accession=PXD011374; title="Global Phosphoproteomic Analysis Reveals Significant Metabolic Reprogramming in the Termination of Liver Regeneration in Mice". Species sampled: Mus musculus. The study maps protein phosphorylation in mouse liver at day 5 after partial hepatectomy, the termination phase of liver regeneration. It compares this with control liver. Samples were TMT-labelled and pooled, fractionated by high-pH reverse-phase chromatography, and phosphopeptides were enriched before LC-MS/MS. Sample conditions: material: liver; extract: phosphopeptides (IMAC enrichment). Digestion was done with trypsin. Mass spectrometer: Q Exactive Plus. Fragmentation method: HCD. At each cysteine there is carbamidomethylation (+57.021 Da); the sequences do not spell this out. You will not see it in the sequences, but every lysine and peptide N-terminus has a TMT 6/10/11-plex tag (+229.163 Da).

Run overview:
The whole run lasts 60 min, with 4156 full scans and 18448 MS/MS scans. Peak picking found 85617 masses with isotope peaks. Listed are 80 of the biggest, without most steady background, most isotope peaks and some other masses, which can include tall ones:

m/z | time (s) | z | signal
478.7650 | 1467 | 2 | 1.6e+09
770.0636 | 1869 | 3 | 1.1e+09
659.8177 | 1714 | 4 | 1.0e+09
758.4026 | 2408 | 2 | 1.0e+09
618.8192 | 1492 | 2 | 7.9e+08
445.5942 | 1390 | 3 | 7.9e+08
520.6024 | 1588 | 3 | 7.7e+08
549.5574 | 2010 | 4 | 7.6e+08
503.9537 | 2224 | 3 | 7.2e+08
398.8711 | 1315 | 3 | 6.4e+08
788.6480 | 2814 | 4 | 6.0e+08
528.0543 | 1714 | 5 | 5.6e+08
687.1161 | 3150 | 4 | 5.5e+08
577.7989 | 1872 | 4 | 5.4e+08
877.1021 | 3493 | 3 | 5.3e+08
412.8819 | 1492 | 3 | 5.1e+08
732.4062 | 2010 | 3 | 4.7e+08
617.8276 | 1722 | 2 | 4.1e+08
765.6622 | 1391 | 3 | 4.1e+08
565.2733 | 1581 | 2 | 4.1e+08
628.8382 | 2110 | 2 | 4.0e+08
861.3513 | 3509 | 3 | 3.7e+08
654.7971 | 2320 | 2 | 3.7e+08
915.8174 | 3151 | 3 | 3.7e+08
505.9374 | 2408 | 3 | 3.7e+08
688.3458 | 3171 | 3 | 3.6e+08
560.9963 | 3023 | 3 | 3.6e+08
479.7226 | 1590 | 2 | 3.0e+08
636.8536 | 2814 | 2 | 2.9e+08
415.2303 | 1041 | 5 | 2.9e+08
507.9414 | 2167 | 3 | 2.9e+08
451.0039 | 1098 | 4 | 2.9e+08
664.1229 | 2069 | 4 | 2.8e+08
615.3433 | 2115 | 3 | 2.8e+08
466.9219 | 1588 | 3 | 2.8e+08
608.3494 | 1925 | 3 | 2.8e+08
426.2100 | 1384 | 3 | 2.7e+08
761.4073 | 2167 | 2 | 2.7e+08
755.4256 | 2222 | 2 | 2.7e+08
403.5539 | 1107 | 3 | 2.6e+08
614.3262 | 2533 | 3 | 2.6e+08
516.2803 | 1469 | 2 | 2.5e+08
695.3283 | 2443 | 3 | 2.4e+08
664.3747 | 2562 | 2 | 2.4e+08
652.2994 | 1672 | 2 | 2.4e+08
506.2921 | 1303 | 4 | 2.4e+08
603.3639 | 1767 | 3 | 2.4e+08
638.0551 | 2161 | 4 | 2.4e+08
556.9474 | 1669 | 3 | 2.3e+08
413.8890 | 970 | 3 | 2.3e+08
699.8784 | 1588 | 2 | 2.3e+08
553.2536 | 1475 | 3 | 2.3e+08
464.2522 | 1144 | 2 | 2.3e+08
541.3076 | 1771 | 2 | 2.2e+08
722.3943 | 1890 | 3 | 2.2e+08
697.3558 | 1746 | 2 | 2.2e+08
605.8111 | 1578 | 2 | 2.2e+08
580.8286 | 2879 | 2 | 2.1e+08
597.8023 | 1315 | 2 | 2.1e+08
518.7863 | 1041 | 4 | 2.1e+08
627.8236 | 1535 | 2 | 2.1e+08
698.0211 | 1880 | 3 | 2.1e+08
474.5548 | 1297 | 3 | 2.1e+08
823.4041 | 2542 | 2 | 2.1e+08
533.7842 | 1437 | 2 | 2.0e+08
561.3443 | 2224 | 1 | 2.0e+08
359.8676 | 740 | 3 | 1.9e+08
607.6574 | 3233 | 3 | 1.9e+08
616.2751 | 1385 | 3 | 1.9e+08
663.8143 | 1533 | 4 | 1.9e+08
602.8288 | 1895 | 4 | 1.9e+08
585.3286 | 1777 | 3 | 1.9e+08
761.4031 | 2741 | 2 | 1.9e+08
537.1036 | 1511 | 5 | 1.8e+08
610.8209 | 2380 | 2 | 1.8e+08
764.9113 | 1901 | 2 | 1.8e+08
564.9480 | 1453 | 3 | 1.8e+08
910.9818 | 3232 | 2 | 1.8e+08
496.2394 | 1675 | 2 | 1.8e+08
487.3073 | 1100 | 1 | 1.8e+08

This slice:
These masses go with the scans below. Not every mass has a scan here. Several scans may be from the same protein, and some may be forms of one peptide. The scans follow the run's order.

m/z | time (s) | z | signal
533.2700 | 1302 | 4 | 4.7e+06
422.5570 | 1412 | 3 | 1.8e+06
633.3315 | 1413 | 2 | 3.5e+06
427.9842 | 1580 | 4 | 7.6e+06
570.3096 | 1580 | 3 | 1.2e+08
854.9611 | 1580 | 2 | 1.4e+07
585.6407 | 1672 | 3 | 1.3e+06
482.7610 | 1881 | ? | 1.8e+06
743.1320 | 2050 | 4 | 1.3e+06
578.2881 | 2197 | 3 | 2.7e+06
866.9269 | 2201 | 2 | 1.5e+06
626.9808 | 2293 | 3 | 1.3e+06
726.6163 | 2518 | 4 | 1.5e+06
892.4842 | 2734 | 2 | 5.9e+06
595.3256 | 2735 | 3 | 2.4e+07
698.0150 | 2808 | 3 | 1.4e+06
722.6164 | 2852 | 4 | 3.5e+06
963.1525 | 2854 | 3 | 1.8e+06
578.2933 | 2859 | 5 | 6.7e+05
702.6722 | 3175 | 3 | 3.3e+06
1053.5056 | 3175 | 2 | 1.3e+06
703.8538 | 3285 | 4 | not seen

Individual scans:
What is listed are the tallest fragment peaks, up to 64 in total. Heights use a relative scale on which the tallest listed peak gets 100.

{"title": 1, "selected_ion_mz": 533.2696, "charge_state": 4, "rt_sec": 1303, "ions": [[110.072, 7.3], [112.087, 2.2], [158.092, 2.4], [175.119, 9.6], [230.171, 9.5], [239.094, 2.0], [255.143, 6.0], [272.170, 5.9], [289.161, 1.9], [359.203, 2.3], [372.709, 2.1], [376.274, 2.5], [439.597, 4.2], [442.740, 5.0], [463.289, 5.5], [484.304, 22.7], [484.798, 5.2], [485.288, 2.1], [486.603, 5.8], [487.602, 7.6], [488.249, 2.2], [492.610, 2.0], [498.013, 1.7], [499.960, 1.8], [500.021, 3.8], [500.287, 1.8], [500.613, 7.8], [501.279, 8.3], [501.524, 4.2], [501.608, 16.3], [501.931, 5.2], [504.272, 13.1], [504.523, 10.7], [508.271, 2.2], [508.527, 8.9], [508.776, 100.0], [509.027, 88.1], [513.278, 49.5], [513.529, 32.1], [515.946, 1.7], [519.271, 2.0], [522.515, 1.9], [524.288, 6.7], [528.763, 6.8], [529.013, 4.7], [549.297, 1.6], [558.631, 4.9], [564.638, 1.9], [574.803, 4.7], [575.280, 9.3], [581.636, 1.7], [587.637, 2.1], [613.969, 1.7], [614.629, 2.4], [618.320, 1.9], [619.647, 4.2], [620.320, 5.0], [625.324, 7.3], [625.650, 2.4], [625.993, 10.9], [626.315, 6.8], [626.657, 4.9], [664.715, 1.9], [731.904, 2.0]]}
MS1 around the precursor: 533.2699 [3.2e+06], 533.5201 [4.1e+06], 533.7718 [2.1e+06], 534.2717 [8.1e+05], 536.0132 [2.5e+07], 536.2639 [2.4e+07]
Top candidate: RPSSS[+79.9663]ASTKDSESPR
Estimated confidence: 30%
Also possible: RPSS[+79.9663]SASTKDSESPR 25%; RPSSSAS[+79.9663]TKDSESPR 20%; RPS[+79.9663]SSASTKDSESPR 20%
Positional isomers that this scan does not fully resolve.
From: a variant or close relative of Sorbin and SH3 domain-containing protein 1 (Sorbs1, Q62417)
Fragment matches for the leading candidate:
175.119 y1
272.170 y2
359.203 y3
488.249 y4
575.280 y5
524.288 y7^2
574.803 y8^2
618.320 y9^2
519.271 b10^3
158.092 y1-NH3
255.143 y2-NH3
442.740 b7-H3PO4^2
508.776 precursor-H3PO4^4
528.763 precursor-H2O^4
529.013 precursor-NH3^4
112.087 imm. R-NH3
230.171 tag ion
509.027 precursor-H3PO4^4 13C

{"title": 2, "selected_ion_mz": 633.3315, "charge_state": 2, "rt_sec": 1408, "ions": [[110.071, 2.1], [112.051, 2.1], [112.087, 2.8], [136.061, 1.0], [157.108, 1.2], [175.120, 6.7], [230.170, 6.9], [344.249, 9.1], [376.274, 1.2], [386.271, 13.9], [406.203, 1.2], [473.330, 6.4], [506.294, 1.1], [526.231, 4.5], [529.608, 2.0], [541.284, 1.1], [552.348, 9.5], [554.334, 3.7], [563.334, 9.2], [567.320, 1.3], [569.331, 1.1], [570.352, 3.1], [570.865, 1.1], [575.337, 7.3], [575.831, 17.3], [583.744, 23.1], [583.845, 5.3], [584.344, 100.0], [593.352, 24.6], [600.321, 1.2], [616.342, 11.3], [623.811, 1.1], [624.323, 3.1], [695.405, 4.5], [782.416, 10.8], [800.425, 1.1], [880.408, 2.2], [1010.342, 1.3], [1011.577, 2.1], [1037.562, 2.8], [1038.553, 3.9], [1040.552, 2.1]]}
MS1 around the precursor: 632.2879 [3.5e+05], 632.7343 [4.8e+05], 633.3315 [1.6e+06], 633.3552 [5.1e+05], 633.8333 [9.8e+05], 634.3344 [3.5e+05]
Top candidate: RPS[+79.9663]PISGSR
Estimated confidence: 95%
From: PCF11 cleavage and polyadenylation factor subunit (Pcf11, A0A9S4HM55)
Fragment matches:
175.120 y1
406.203 y4
616.342 y6
880.408 y8
386.271 b1
157.108 y1-H2O
782.416 y8-H3PO4
552.348 b3-H3PO4
584.344 precursor-H3PO4^2
624.323 precursor-H2O^2
112.087 imm. R-NH3
230.170 tag ion

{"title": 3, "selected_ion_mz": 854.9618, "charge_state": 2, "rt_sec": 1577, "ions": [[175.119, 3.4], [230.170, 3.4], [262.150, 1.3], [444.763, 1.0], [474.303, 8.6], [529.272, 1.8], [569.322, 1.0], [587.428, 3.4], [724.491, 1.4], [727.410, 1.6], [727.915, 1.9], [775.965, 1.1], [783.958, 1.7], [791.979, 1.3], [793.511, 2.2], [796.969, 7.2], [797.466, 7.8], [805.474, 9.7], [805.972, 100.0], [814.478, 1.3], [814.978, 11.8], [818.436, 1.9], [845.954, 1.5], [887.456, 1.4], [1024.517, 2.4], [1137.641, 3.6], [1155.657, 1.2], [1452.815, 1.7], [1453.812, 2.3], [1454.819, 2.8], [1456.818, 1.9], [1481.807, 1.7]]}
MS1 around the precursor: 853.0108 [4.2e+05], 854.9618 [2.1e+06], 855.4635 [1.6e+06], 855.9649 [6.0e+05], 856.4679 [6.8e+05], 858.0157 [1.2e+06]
Top candidate: KHS[+79.9663]QTDLVSR
Estimated confidence: 98%
From: Tumor protein p53-inducible protein 11 (Trp53i11, Q4QQM4)
Fragment matches:
175.119 y1
262.150 y2
474.303 y4
818.436 y7
587.428 b1
724.491 b2
887.456 y8-H3PO4
1024.517 y9-H3PO4
793.511 b3-H3PO4
1137.641 b6-H3PO4
569.322 b6-H3PO4^2
805.972 precursor-H3PO4^2
845.954 precursor-H2O^2
230.170 tag ion

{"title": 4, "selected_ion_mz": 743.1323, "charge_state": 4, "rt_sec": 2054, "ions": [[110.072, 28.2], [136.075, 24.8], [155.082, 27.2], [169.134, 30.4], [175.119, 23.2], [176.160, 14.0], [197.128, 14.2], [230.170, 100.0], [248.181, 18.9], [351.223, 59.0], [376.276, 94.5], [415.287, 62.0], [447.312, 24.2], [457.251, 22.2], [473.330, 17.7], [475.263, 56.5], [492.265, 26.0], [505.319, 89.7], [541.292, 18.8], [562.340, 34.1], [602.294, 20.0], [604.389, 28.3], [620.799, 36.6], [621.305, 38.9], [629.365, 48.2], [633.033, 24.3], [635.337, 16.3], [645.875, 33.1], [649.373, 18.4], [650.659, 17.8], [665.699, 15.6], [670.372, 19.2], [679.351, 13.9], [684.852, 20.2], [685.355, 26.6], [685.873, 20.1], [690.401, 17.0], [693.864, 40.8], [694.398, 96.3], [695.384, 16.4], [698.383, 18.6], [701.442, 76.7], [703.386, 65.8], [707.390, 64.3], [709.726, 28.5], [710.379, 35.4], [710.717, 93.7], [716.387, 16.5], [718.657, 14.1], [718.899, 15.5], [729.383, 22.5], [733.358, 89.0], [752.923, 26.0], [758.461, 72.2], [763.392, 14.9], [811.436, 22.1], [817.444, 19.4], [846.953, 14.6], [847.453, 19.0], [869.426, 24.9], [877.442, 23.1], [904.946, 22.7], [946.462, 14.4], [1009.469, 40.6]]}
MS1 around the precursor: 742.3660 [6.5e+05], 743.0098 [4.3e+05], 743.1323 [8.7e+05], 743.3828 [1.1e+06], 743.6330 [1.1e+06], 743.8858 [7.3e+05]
Top candidate: SEKPAQSASS[+79.9663]PEATSGSAGPVEK
Estimated confidence: 70%
Also possible: SEKPAQSAS[+79.9663]SPEATSGSAGPVEK 15%
Positional isomers that this scan does not fully resolve.
From: Histone-lysine N-methyltransferase NSD3 (Nsd3, Q6P2L6)
Fragment matches for the leading candidate:
376.276 y1
505.319 y2
604.389 y3
701.442 y4
351.223 y4^2
758.461 y5
629.365 b8^2
869.426 b12^2
904.946 b13^2
707.390 b10-H3PO4^2
946.462 b14-H2O^2
230.170 tag ion

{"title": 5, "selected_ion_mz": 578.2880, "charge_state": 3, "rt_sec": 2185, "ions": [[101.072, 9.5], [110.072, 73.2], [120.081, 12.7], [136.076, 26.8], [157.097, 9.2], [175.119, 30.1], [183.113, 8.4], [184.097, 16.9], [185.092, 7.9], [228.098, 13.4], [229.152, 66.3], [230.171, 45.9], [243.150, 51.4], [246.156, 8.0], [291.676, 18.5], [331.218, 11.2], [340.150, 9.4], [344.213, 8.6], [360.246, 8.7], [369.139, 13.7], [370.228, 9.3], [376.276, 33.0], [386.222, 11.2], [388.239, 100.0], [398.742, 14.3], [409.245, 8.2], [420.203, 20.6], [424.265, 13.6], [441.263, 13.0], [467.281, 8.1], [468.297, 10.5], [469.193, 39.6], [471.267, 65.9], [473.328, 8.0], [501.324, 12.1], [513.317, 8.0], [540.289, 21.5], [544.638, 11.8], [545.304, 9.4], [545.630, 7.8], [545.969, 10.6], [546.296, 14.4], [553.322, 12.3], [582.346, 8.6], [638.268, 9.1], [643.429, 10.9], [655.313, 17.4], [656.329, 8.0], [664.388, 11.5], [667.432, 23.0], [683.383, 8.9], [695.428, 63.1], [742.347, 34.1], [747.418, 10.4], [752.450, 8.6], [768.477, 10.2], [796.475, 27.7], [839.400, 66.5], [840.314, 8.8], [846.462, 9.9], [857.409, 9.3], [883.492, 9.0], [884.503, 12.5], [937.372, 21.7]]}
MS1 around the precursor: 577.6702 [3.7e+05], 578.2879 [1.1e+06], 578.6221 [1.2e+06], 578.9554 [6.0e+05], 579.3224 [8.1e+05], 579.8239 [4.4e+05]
Top candidate: GTPPLTPSDS[+79.9663]PQAR
Estimated confidence: 99%
From: Zinc finger CCHC domain-containing protein 8 (Zcchc8, Q9CYA6)
Fragment matches:
175.119 y1
246.156 y2
471.267 y4
638.268 y5
937.372 y8
469.193 y8^2
388.239 b2
582.346 b4
695.428 b5
796.475 b6
540.289 y5-H3PO4
655.313 y6-H3PO4
742.347 y7-H3PO4
839.400 y8-H3PO4
420.203 y8-H3PO4^2
370.228 b2-H2O
467.281 b3-H2O
360.246 a2
667.432 a5
768.477 a6
545.630 precursor-H3PO4^3
157.097 int. PS-CO
185.092 int. PS
409.245 int. TPPL
101.072 imm. Q
230.171 tag ion
545.969 precursor-H3PO4^3 13C

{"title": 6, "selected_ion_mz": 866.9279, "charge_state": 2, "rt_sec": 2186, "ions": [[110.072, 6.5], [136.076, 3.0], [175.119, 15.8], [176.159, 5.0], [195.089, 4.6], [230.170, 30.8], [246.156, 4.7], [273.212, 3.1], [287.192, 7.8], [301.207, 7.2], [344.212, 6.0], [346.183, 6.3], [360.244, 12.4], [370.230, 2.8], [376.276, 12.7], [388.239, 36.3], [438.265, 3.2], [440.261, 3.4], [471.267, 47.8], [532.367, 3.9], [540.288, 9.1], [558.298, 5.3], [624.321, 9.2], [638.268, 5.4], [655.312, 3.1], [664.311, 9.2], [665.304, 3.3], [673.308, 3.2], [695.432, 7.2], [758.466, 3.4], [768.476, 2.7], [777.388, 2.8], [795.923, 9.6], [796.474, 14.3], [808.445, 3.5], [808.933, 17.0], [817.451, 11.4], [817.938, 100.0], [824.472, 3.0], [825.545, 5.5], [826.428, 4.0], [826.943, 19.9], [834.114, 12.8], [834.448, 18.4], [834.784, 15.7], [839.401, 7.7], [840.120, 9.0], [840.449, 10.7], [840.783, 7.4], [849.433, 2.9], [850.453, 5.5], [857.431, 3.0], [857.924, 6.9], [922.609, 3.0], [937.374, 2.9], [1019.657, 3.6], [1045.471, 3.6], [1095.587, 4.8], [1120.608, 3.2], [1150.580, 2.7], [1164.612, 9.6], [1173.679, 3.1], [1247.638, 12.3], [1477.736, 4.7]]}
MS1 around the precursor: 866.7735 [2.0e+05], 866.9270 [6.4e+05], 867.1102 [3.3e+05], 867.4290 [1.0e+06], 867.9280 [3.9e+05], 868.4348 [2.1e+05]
Same neutral mass as scan 5, at another charge and at about the same time. Shared peaks include that scan's b2, b5, b6, y1, y2, y4, y5 and y8.
Top candidate: GTPPLTPSDS[+79.9663]PQAR
Estimated confidence: 99%
From: Zinc finger CCHC domain-containing protein 8 (Zcchc8, Q9CYA6)
Fragment matches:
175.119 y1
246.156 y2
471.267 y4
638.268 y5
937.374 y8
673.308 y12^2
287.192 b1
388.239 b2
695.432 b5
796.474 b6
1095.587 b9
540.288 y5-H3PO4
655.312 y6-H3PO4
839.401 y8-H3PO4
1150.580 y11-H3PO4
1247.638 y12-H3PO4
624.321 y12-H3PO4^2
664.311 y12-H2O^2
370.230 b2-H2O
1164.612 b10-H3PO4
360.244 a2
817.938 precursor-H3PO4^2
857.924 precursor-H2O^2
230.170 tag ion

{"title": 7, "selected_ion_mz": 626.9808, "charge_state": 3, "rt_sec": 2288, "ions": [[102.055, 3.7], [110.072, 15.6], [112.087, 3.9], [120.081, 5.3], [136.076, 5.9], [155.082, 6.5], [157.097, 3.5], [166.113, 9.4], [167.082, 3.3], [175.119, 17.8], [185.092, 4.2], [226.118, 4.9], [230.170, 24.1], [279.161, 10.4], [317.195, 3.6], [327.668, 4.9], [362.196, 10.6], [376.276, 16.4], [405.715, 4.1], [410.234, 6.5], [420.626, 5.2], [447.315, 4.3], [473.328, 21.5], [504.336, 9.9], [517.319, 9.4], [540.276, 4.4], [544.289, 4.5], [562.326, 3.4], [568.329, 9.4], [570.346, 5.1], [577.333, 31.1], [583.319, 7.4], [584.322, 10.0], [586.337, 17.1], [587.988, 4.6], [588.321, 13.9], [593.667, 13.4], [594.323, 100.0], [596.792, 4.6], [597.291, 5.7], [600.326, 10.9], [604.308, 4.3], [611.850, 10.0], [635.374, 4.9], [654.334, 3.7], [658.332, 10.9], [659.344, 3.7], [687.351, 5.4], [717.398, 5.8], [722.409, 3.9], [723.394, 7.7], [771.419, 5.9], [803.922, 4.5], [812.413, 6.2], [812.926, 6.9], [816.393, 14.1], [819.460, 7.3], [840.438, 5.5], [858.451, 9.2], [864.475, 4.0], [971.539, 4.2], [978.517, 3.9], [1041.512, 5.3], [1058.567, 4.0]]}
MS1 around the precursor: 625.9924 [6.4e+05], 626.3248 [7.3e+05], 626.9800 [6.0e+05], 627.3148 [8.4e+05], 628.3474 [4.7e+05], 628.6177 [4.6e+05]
Top candidate: NEAGGLSLSPS[+79.9663]PERR
Estimated confidence: 98%
From: Scavenger receptor class F member 2 (Scarf2, P59222)
Fragment matches:
175.119 y1
166.113 y2^2
279.161 y4^2
544.289 b3
658.332 b5
771.419 b6
858.451 b7
971.539 b8
1058.567 b9
723.394 y6-H3PO4
362.196 y6-H3PO4^2
405.715 y7-H3PO4^2
840.438 b7-H2O
803.922 b14-H3PO4^2
594.323 precursor-H3PO4^3
102.055 imm. E
112.087 imm. R-NH3
230.170 tag ion

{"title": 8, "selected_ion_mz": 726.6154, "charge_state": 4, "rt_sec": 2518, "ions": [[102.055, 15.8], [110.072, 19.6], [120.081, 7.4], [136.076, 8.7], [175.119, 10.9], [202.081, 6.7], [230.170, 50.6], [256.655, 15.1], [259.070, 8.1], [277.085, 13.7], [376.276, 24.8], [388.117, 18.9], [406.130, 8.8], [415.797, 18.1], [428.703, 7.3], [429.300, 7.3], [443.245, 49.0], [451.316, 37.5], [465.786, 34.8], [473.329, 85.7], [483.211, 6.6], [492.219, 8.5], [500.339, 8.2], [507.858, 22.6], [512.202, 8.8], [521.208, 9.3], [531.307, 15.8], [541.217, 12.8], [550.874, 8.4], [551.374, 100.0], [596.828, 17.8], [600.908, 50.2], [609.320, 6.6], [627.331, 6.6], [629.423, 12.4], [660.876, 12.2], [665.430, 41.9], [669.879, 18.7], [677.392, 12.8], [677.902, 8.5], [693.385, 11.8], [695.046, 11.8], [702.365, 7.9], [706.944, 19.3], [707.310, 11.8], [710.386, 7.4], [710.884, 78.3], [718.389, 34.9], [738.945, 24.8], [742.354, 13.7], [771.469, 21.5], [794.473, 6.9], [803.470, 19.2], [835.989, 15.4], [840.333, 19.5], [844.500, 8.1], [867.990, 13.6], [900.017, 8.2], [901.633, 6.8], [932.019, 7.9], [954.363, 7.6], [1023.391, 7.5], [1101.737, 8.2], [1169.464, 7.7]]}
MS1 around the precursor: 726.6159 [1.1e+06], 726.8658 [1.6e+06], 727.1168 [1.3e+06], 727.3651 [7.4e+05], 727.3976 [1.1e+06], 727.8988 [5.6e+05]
Top candidate: SGS[+79.9663]PSDNSGAEEM[+15.9949]EVSLAKPK
Estimated confidence: 85%
Also possible: S[+79.9663]GSPSDNSGAEEM[+15.9949]EVSLAKPK 10%
Positional isomers that this scan does not fully resolve.
From: RAC-alpha serine/threonine-protein kinase (Akt1, P31750)
Fragment matches for the leading candidate:
376.276 y1
473.329 y2
415.797 y3^2
451.316 y4^2
507.858 y5^2
1101.737 y6
551.374 y6^2
600.908 y7^2
665.430 y8^2
738.945 y9^2
803.470 y10^2
867.990 y11^2
932.019 y13^2
541.217 b3
840.333 b6
1169.464 b10
706.944 y9-CH4SO^2
771.469 y10-CH4SO^2
835.989 y11-CH4SO^2
900.017 y13-CH4SO^2
443.245 b3-H3PO4
627.331 b5-H3PO4
742.354 b6-H3PO4
1023.391 b8-H2O
202.081 int. NS
277.085 int. EM[+15.9949]
388.117 int. EEM[+15.9949]-H2O
406.130 int. EEM[+15.9949]
429.300 int. AK
629.423 int. SLAK
102.055 imm. E
230.170 tag ion

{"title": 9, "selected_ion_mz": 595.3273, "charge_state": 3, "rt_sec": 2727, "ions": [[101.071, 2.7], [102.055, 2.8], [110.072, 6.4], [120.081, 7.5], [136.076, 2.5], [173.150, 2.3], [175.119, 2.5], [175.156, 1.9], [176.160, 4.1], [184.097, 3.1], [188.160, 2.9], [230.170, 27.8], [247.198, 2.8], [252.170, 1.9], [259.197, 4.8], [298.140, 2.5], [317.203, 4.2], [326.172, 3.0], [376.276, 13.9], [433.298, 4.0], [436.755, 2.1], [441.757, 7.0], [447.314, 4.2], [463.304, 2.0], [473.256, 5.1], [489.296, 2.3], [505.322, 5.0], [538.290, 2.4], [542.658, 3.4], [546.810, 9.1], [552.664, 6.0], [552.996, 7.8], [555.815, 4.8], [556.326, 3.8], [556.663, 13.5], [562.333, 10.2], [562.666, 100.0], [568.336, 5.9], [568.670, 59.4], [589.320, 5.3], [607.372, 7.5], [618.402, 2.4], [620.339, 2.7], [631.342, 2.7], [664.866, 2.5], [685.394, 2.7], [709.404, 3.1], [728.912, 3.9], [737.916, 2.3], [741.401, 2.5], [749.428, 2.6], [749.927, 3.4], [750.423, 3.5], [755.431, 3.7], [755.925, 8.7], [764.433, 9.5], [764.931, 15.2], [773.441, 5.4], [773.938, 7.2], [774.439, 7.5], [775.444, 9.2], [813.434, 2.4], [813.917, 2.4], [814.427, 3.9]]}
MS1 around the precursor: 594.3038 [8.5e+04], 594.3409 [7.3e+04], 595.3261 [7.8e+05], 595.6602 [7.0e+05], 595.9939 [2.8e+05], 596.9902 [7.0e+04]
Top candidate: SSS[+79.9663]FKDFAK
Estimated confidence: 60%
Also possible: SS[+79.9663]SFKDFAK 35%
Positional isomers that this scan does not fully resolve.
From: SAM and SH3 domain-containing protein 3 (Sash3, Q8K352)
Fragment matches for the leading candidate:
376.276 y1
447.314 y2
709.404 y4
607.372 y6^2
317.203 b1
538.290 b5^2
685.394 y8-H3PO4^2
473.256 b3-H3PO4
489.296 b5-H3PO4^2
546.810 b6-H3PO4^2
620.339 b7-H3PO4^2
562.666 precursor-H3PO4^3
589.320 precursor-H2O^3
120.081 imm. F
230.170 tag ion

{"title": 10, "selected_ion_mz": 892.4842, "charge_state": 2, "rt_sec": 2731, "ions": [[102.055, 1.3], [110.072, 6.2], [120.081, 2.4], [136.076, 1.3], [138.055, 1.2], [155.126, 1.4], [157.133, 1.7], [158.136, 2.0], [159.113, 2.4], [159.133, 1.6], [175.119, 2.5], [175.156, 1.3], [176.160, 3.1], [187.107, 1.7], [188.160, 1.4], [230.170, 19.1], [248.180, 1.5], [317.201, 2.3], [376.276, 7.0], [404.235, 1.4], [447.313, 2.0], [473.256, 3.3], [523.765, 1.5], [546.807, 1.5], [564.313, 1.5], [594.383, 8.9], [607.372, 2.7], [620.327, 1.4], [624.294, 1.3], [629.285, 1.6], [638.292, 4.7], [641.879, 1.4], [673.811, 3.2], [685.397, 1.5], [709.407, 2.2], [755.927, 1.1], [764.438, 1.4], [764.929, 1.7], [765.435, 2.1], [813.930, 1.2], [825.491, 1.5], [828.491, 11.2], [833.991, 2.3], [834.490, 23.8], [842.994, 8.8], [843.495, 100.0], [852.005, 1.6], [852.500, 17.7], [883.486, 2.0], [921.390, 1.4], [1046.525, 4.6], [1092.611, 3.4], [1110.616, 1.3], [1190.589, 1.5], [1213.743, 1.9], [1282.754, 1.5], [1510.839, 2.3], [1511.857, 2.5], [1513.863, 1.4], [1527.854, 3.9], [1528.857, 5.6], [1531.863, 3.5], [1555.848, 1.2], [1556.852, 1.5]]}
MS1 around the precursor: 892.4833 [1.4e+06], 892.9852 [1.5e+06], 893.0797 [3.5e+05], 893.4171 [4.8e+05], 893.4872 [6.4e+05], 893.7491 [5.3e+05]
Top candidate: SSS[+79.9663]FKDFAK
Estimated confidence: 99%
From: SAM and SH3 domain-containing protein 3 (Sash3, Q8K352)
Fragment matches:
376.276 y1
447.313 y2
594.383 y3
709.407 y4
1213.743 y6
607.372 y6^2
317.201 b1
404.235 b2
1190.589 b6
1282.754 y7-H3PO4
641.879 y7-H3PO4^2
685.397 y8-H3PO4^2
473.256 b3-H3PO4
620.327 b4-H3PO4
1092.611 b6-H3PO4
546.807 b6-H3PO4^2
843.495 precursor-H3PO4^2
883.486 precursor-H2O^2
120.081 imm. F
230.170 tag ion

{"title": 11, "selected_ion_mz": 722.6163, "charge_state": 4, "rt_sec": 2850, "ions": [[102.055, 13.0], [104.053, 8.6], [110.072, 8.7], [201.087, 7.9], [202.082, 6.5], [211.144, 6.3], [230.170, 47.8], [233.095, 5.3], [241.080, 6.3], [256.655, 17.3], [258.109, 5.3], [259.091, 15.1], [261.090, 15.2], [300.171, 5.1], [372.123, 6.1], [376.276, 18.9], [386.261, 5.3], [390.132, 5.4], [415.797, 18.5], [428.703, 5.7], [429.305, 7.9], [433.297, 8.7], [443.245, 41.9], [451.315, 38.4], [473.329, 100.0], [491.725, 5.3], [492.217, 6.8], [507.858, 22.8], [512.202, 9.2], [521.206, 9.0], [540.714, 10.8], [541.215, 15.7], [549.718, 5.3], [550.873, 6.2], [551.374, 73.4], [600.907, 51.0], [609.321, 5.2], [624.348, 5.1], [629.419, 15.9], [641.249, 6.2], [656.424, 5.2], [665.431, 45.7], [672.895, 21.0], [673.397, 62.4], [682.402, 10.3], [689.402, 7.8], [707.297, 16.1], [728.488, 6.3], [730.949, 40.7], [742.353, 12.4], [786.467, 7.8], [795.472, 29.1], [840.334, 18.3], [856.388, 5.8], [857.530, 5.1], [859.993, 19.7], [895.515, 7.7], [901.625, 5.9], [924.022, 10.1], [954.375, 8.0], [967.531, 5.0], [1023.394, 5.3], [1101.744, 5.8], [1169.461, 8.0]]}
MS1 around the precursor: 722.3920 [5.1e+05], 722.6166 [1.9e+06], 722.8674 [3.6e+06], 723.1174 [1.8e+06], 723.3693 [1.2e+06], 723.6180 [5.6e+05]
Relative to scan 8, this peptide measures about 16.00 Da lighter. Shared peaks include scan 8's y2, y3^2, y4^2, y5^2, y6, y6^2, y7^2 and y8^2. Moved by the same mass, divided by the ion's charge: scan 8's y9^2 to 730.949, y10^2 to 795.472, y11^2 to 859.993, y13^2 to 924.022.
Top candidate: SGS[+79.9663]PSDNSGAEEMEVSLAKPK
Estimated confidence: 85%
Also possible: S[+79.9663]GSPSDNSGAEEMEVSLAKPK 15%
Positional isomers that this scan does not fully resolve.
From: RAC-alpha serine/threonine-protein kinase (Akt1, P31750)
Fragment matches for the leading candidate:
376.276 y1
473.329 y2
415.797 y3^2
901.625 y4
451.315 y4^2
507.858 y5^2
1101.744 y6
551.374 y6^2
600.907 y7^2
665.431 y8^2
730.949 y9^2
795.472 y10^2
859.993 y11^2
895.515 y12^2
924.022 y13^2
967.531 y14^2
840.334 b6
954.375 b7
1169.461 b10
656.424 y8-H2O^2
786.467 y10-H2O^2
443.245 b3-H3PO4
707.297 b5-H2O
742.353 b6-H3PO4
1023.394 b8-H2O
201.087 int. AE
202.082 int. NS
233.095 int. EM-CO
241.080 int. EE-H2O
258.109 int. GAE
259.091 int. EE
261.090 int. EM
372.123 int. EEM-H2O
390.132 int. EEM
429.305 int. AK
629.419 int. SLAK
102.055 imm. E
104.053 imm. M
230.170 tag ion

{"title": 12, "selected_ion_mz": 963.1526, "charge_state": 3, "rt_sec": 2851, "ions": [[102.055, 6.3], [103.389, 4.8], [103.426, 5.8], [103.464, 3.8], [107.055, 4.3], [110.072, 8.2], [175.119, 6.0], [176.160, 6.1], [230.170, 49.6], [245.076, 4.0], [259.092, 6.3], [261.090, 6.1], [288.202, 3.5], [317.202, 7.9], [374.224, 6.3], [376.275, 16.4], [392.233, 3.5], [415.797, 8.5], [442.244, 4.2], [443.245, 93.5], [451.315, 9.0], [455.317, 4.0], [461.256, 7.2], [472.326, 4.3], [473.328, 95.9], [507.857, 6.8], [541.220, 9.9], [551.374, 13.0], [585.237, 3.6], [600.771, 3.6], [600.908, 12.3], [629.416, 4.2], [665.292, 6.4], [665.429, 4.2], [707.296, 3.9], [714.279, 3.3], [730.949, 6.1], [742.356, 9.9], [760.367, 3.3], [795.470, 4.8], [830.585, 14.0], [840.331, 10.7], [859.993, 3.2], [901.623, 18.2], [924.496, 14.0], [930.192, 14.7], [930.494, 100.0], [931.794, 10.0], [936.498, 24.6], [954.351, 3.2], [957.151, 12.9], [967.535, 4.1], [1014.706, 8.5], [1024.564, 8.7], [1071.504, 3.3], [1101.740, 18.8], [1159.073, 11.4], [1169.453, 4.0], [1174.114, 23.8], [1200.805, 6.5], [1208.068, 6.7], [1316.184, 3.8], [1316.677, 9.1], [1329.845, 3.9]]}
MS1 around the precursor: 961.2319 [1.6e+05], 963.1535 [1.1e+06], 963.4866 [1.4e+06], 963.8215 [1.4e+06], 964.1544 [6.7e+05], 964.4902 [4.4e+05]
The same neutral mass as scan 11, in a different charge state and at about the same time. Recurring here: that scan's y6, y6^2, y7^2, y8^2, y9^2, y10^2, y11^2 and y14^2.
Top candidate: SGS[+79.9663]PSDNSGAEEMEVSLAKPK
Estimated confidence: 99%
From: RAC-alpha serine/threonine-protein kinase (Akt1, P31750)
Fragment matches:
376.275 y1
473.328 y2
830.585 y3
415.797 y3^2
901.623 y4
451.315 y4^2
1014.706 y5
507.857 y5^2
1101.740 y6
551.374 y6^2
1200.805 y7
600.908 y7^2
1329.845 y8
665.429 y8^2
730.949 y9^2
795.470 y10^2
859.993 y11^2
967.535 y14^2
1024.564 y15^2
1174.114 y18^2
317.202 b1
374.224 b2
541.220 b3
840.331 b6
1208.068 b19^2
455.317 y2-H2O
443.245 b3-H3PO4
707.296 b5-H2O
742.356 b6-H3PO4
1159.073 b19-H3PO4^2
930.494 precursor-H3PO4^3
957.151 precursor-H2O^3
259.092 int. EE
261.090 int. EM
629.416 int. SLAK
102.055 imm. E
230.170 tag ion

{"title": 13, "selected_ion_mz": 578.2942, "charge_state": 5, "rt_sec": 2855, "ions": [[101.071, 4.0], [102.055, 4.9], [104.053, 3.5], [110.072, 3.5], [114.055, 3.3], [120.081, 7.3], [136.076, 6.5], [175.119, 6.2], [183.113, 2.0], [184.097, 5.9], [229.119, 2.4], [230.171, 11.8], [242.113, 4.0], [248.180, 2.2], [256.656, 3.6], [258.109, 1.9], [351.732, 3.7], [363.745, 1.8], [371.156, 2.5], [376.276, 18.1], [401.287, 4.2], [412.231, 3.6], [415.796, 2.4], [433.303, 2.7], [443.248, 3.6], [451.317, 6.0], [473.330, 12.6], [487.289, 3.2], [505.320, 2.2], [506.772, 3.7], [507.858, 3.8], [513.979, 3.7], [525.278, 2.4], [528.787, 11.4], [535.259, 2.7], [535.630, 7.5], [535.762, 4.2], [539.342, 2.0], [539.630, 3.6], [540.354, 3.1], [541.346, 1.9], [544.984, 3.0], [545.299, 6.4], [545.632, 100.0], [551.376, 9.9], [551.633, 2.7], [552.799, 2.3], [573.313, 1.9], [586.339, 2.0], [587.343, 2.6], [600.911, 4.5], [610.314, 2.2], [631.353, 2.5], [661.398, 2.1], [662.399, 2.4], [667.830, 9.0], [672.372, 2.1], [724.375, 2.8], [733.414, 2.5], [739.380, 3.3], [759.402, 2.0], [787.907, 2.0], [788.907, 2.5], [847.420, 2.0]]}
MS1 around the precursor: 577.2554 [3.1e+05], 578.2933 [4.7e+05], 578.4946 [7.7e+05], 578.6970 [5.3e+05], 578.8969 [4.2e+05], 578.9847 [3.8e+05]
Same neutral mass as scan 12, in a different charge state and at about the same time. Shared peaks include scan 12's y1, y2, y3^2, y4^2, y5^2, y6^2 and y7^2.
Top candidate: SGS[+79.9663]PSDNSGAEEMEVSLAKPK
Estimated confidence: 55%
Also possible: SGSPSDNS[+79.9663]GAEEMEVSLAKPK 20%; SGSPS[+79.9663]DNSGAEEMEVSLAKPK 10%
Positional isomers that this scan does not fully resolve.
From: RAC-alpha serine/threonine-protein kinase (Akt1, P31750)
Fragment matches for the leading candidate:
376.276 y1
473.330 y2
415.796 y3^2
451.317 y4^2
507.858 y5^2
551.376 y6^2
600.911 y7^2
443.248 b3-H3PO4
102.055 imm. E
104.053 imm. M
230.171 tag ion

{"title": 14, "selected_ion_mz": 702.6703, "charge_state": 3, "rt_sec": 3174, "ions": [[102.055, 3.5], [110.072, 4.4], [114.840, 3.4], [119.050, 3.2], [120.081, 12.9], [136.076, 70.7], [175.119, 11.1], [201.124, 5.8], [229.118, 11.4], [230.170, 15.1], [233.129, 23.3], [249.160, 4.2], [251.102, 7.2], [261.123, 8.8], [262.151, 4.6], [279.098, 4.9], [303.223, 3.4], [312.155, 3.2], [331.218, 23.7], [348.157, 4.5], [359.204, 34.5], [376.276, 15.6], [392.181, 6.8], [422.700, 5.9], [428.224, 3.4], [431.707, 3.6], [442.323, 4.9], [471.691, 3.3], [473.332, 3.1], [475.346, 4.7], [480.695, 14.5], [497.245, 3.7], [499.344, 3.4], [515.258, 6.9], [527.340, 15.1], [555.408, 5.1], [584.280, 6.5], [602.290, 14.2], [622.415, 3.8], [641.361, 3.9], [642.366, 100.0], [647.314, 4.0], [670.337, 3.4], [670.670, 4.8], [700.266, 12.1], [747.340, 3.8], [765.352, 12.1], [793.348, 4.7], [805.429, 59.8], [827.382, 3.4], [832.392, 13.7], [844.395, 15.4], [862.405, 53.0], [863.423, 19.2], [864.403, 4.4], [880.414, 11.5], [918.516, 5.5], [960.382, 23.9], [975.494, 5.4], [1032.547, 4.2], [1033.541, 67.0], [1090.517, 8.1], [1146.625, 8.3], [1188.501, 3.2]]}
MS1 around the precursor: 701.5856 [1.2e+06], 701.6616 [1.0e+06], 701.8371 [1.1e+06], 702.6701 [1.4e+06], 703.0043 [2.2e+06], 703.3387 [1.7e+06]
Top candidate: TPVDYIDLPYSSS[+79.9663]PSR
Estimated confidence: 90%
Also possible: TPVDYIDLPYSS[+79.9663]SPSR 5%
Positional isomers that this scan does not fully resolve.
From: Sorbin and SH3 domain-containing protein 1 (Sorbs1, Q62417)
Fragment matches for the leading candidate:
175.119 y1
262.151 y2
359.204 y3
700.266 y6
960.382 y8
480.695 y8^2
1188.501 y10
331.218 b1
527.340 b3
642.366 b4
805.429 b5
918.516 b6
1033.541 b7
1146.625 b8
428.224 y4-H3PO4
515.258 y5-H3PO4
602.290 y6-H3PO4
765.352 y7-H3PO4
862.405 y8-H3PO4
431.707 y8-H3PO4^2
471.691 y8-H2O^2
975.494 y9-H3PO4
1090.517 y10-H3PO4
303.223 a1
499.344 a3
201.124 int. ID-CO
229.118 int. ID
233.129 int. PY-CO
251.102 int. YS
261.123 int. PY
279.098 int. DY
312.155 int. PVD
348.157 int. PYS
392.181 int. DYI
136.076 imm. Y
230.170 tag ion

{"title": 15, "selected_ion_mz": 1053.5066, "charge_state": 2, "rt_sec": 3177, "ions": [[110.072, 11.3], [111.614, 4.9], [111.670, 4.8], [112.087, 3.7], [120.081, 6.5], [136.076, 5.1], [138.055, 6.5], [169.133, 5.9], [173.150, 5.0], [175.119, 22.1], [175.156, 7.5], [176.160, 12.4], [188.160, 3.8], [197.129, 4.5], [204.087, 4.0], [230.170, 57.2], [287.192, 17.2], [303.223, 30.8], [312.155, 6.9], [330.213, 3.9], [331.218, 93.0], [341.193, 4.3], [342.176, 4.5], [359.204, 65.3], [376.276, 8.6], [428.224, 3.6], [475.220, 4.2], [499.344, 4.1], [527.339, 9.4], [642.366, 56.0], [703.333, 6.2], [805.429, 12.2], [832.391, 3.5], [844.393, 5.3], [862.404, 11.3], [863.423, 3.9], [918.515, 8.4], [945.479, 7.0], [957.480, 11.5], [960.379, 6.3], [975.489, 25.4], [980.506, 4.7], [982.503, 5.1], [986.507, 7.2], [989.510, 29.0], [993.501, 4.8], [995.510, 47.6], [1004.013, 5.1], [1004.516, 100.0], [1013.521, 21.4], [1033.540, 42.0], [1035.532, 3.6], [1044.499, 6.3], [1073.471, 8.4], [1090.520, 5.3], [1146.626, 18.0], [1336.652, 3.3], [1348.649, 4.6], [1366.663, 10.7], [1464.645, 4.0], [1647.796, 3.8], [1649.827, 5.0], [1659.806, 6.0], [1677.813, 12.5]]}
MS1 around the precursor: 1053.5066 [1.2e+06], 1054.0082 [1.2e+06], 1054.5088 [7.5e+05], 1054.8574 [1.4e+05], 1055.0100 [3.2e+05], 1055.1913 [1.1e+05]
The same neutral mass as scan 14, in a different charge state and at about the same time. Shared peaks include that scan's b4, b5, b6, b7, b8, y1, y3 and y8.
Top candidate: TPVDYIDLPYSSS[+79.9663]PSR
Estimated confidence: 95%
From: Sorbin and SH3 domain-containing protein 1 (Sorbs1, Q62417)
Fragment matches:
175.119 y1
359.204 y3
960.379 y8
1073.471 y9
1464.645 y12
331.218 b1
527.339 b3
642.366 b4
805.429 b5
918.515 b6
1033.540 b7
1146.626 b8
341.193 y3-H2O
342.176 y3-NH3
428.224 y4-H3PO4
862.404 y8-H3PO4
975.489 y9-H3PO4
1090.520 y10-H3PO4
1366.663 y12-H3PO4
1677.813 y15-H3PO4
1649.827 b13-H3PO4
303.223 a1
499.344 a3
1004.516 precursor-H3PO4^2
1044.499 precursor-H2O^2
169.133 int. PV-CO
197.129 int. PV
312.155 int. PVD
475.220 int. PVDY
703.333 int. PVDYID
112.087 imm. R-NH3
136.076 imm. Y
230.170 tag ion

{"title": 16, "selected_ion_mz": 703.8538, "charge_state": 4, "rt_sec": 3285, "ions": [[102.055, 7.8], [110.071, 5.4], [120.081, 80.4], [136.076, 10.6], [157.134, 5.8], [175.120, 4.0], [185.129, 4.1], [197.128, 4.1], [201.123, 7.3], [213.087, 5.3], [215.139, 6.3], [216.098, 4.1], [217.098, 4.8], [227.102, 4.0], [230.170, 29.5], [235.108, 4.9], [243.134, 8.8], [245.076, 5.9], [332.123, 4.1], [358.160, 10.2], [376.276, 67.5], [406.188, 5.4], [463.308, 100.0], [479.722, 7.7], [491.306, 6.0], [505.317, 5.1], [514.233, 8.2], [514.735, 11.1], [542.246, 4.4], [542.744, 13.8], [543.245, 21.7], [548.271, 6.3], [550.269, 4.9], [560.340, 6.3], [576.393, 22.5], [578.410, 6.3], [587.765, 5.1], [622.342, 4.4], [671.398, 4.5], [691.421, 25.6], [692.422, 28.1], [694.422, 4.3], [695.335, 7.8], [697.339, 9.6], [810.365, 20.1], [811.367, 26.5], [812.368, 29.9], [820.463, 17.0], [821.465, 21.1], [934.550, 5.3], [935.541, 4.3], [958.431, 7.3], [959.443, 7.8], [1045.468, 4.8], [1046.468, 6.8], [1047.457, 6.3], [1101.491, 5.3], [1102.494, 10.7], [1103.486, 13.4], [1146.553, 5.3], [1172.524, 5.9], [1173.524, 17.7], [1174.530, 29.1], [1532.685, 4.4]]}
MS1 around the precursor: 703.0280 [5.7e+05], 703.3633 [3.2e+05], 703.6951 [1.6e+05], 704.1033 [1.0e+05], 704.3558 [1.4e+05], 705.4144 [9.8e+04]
Top candidate: unidentified
Seems to contain ions of: TCGFDFSGALEDISK [z=3] - y1 376.276, y2 463.308, b3 548.271, y3 576.393, y4 691.421, b4 695.335, b5 810.365, y5 820.463, b8 1101.491, b9 1172.524

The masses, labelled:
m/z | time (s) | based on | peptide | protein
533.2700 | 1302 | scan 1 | RPSSS[+79.9663]ASTKDSESPR (site uncertain) | a variant or close relative of Sorbs1
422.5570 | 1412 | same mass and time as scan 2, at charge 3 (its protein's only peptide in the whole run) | RPS[+79.9663]PISGSR | Pcf11 (rests on one peptide)
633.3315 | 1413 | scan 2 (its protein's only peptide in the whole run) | RPS[+79.9663]PISGSR | Pcf11 (rests on one peptide)
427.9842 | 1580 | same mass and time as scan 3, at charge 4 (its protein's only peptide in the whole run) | KHS[+79.9663]QTDLVSR | Trp53i11 (rests on one peptide)
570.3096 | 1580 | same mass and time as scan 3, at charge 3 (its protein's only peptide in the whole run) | KHS[+79.9663]QTDLVSR | Trp53i11 (rests on one peptide)
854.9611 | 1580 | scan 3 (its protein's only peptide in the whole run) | KHS[+79.9663]QTDLVSR | Trp53i11 (rests on one peptide)
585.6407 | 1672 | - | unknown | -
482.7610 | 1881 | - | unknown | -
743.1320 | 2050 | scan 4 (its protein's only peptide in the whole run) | SEKPAQSASS[+79.9663]PEATSGSAGPVEK (site uncertain) | Nsd3 (rests on one peptide)
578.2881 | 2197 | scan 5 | GTPPLTPSDS[+79.9663]PQAR | Zcchc8
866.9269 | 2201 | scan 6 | GTPPLTPSDS[+79.9663]PQAR | Zcchc8
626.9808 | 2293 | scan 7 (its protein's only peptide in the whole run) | NEAGGLSLSPS[+79.9663]PERR | Scarf2 (rests on one peptide)
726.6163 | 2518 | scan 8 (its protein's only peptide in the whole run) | SGS[+79.9663]PSDNSGAEEM[+15.9949]EVSLAKPK (site uncertain) | Akt1 (rests on one peptide)
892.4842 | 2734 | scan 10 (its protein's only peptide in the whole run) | SSS[+79.9663]FKDFAK | Sash3 (rests on one peptide)
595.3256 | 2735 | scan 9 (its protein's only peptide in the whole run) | SSS[+79.9663]FKDFAK (site uncertain) | Sash3 (rests on one peptide)
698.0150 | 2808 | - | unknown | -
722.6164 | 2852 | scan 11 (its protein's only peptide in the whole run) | SGS[+79.9663]PSDNSGAEEMEVSLAKPK (site uncertain) | Akt1 (rests on one peptide)
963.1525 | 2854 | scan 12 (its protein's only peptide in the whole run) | SGS[+79.9663]PSDNSGAEEMEVSLAKPK | Akt1 (rests on one peptide)
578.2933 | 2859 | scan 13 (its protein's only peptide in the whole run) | SGS[+79.9663]PSDNSGAEEMEVSLAKPK (site uncertain) | Akt1 (rests on one peptide)
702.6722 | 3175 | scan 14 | TPVDYIDLPYSSS[+79.9663]PSR (site uncertain) | Sorbs1
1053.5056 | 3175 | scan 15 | TPVDYIDLPYSSS[+79.9663]PSR | Sorbs1
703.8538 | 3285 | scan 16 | unknown | -

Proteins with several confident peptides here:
- Scans 1, 14 and 15: 2 peptides of Sorbin and SH3 domain-containing protein 1 (Sorbs1, Q62417) or of its close relatives.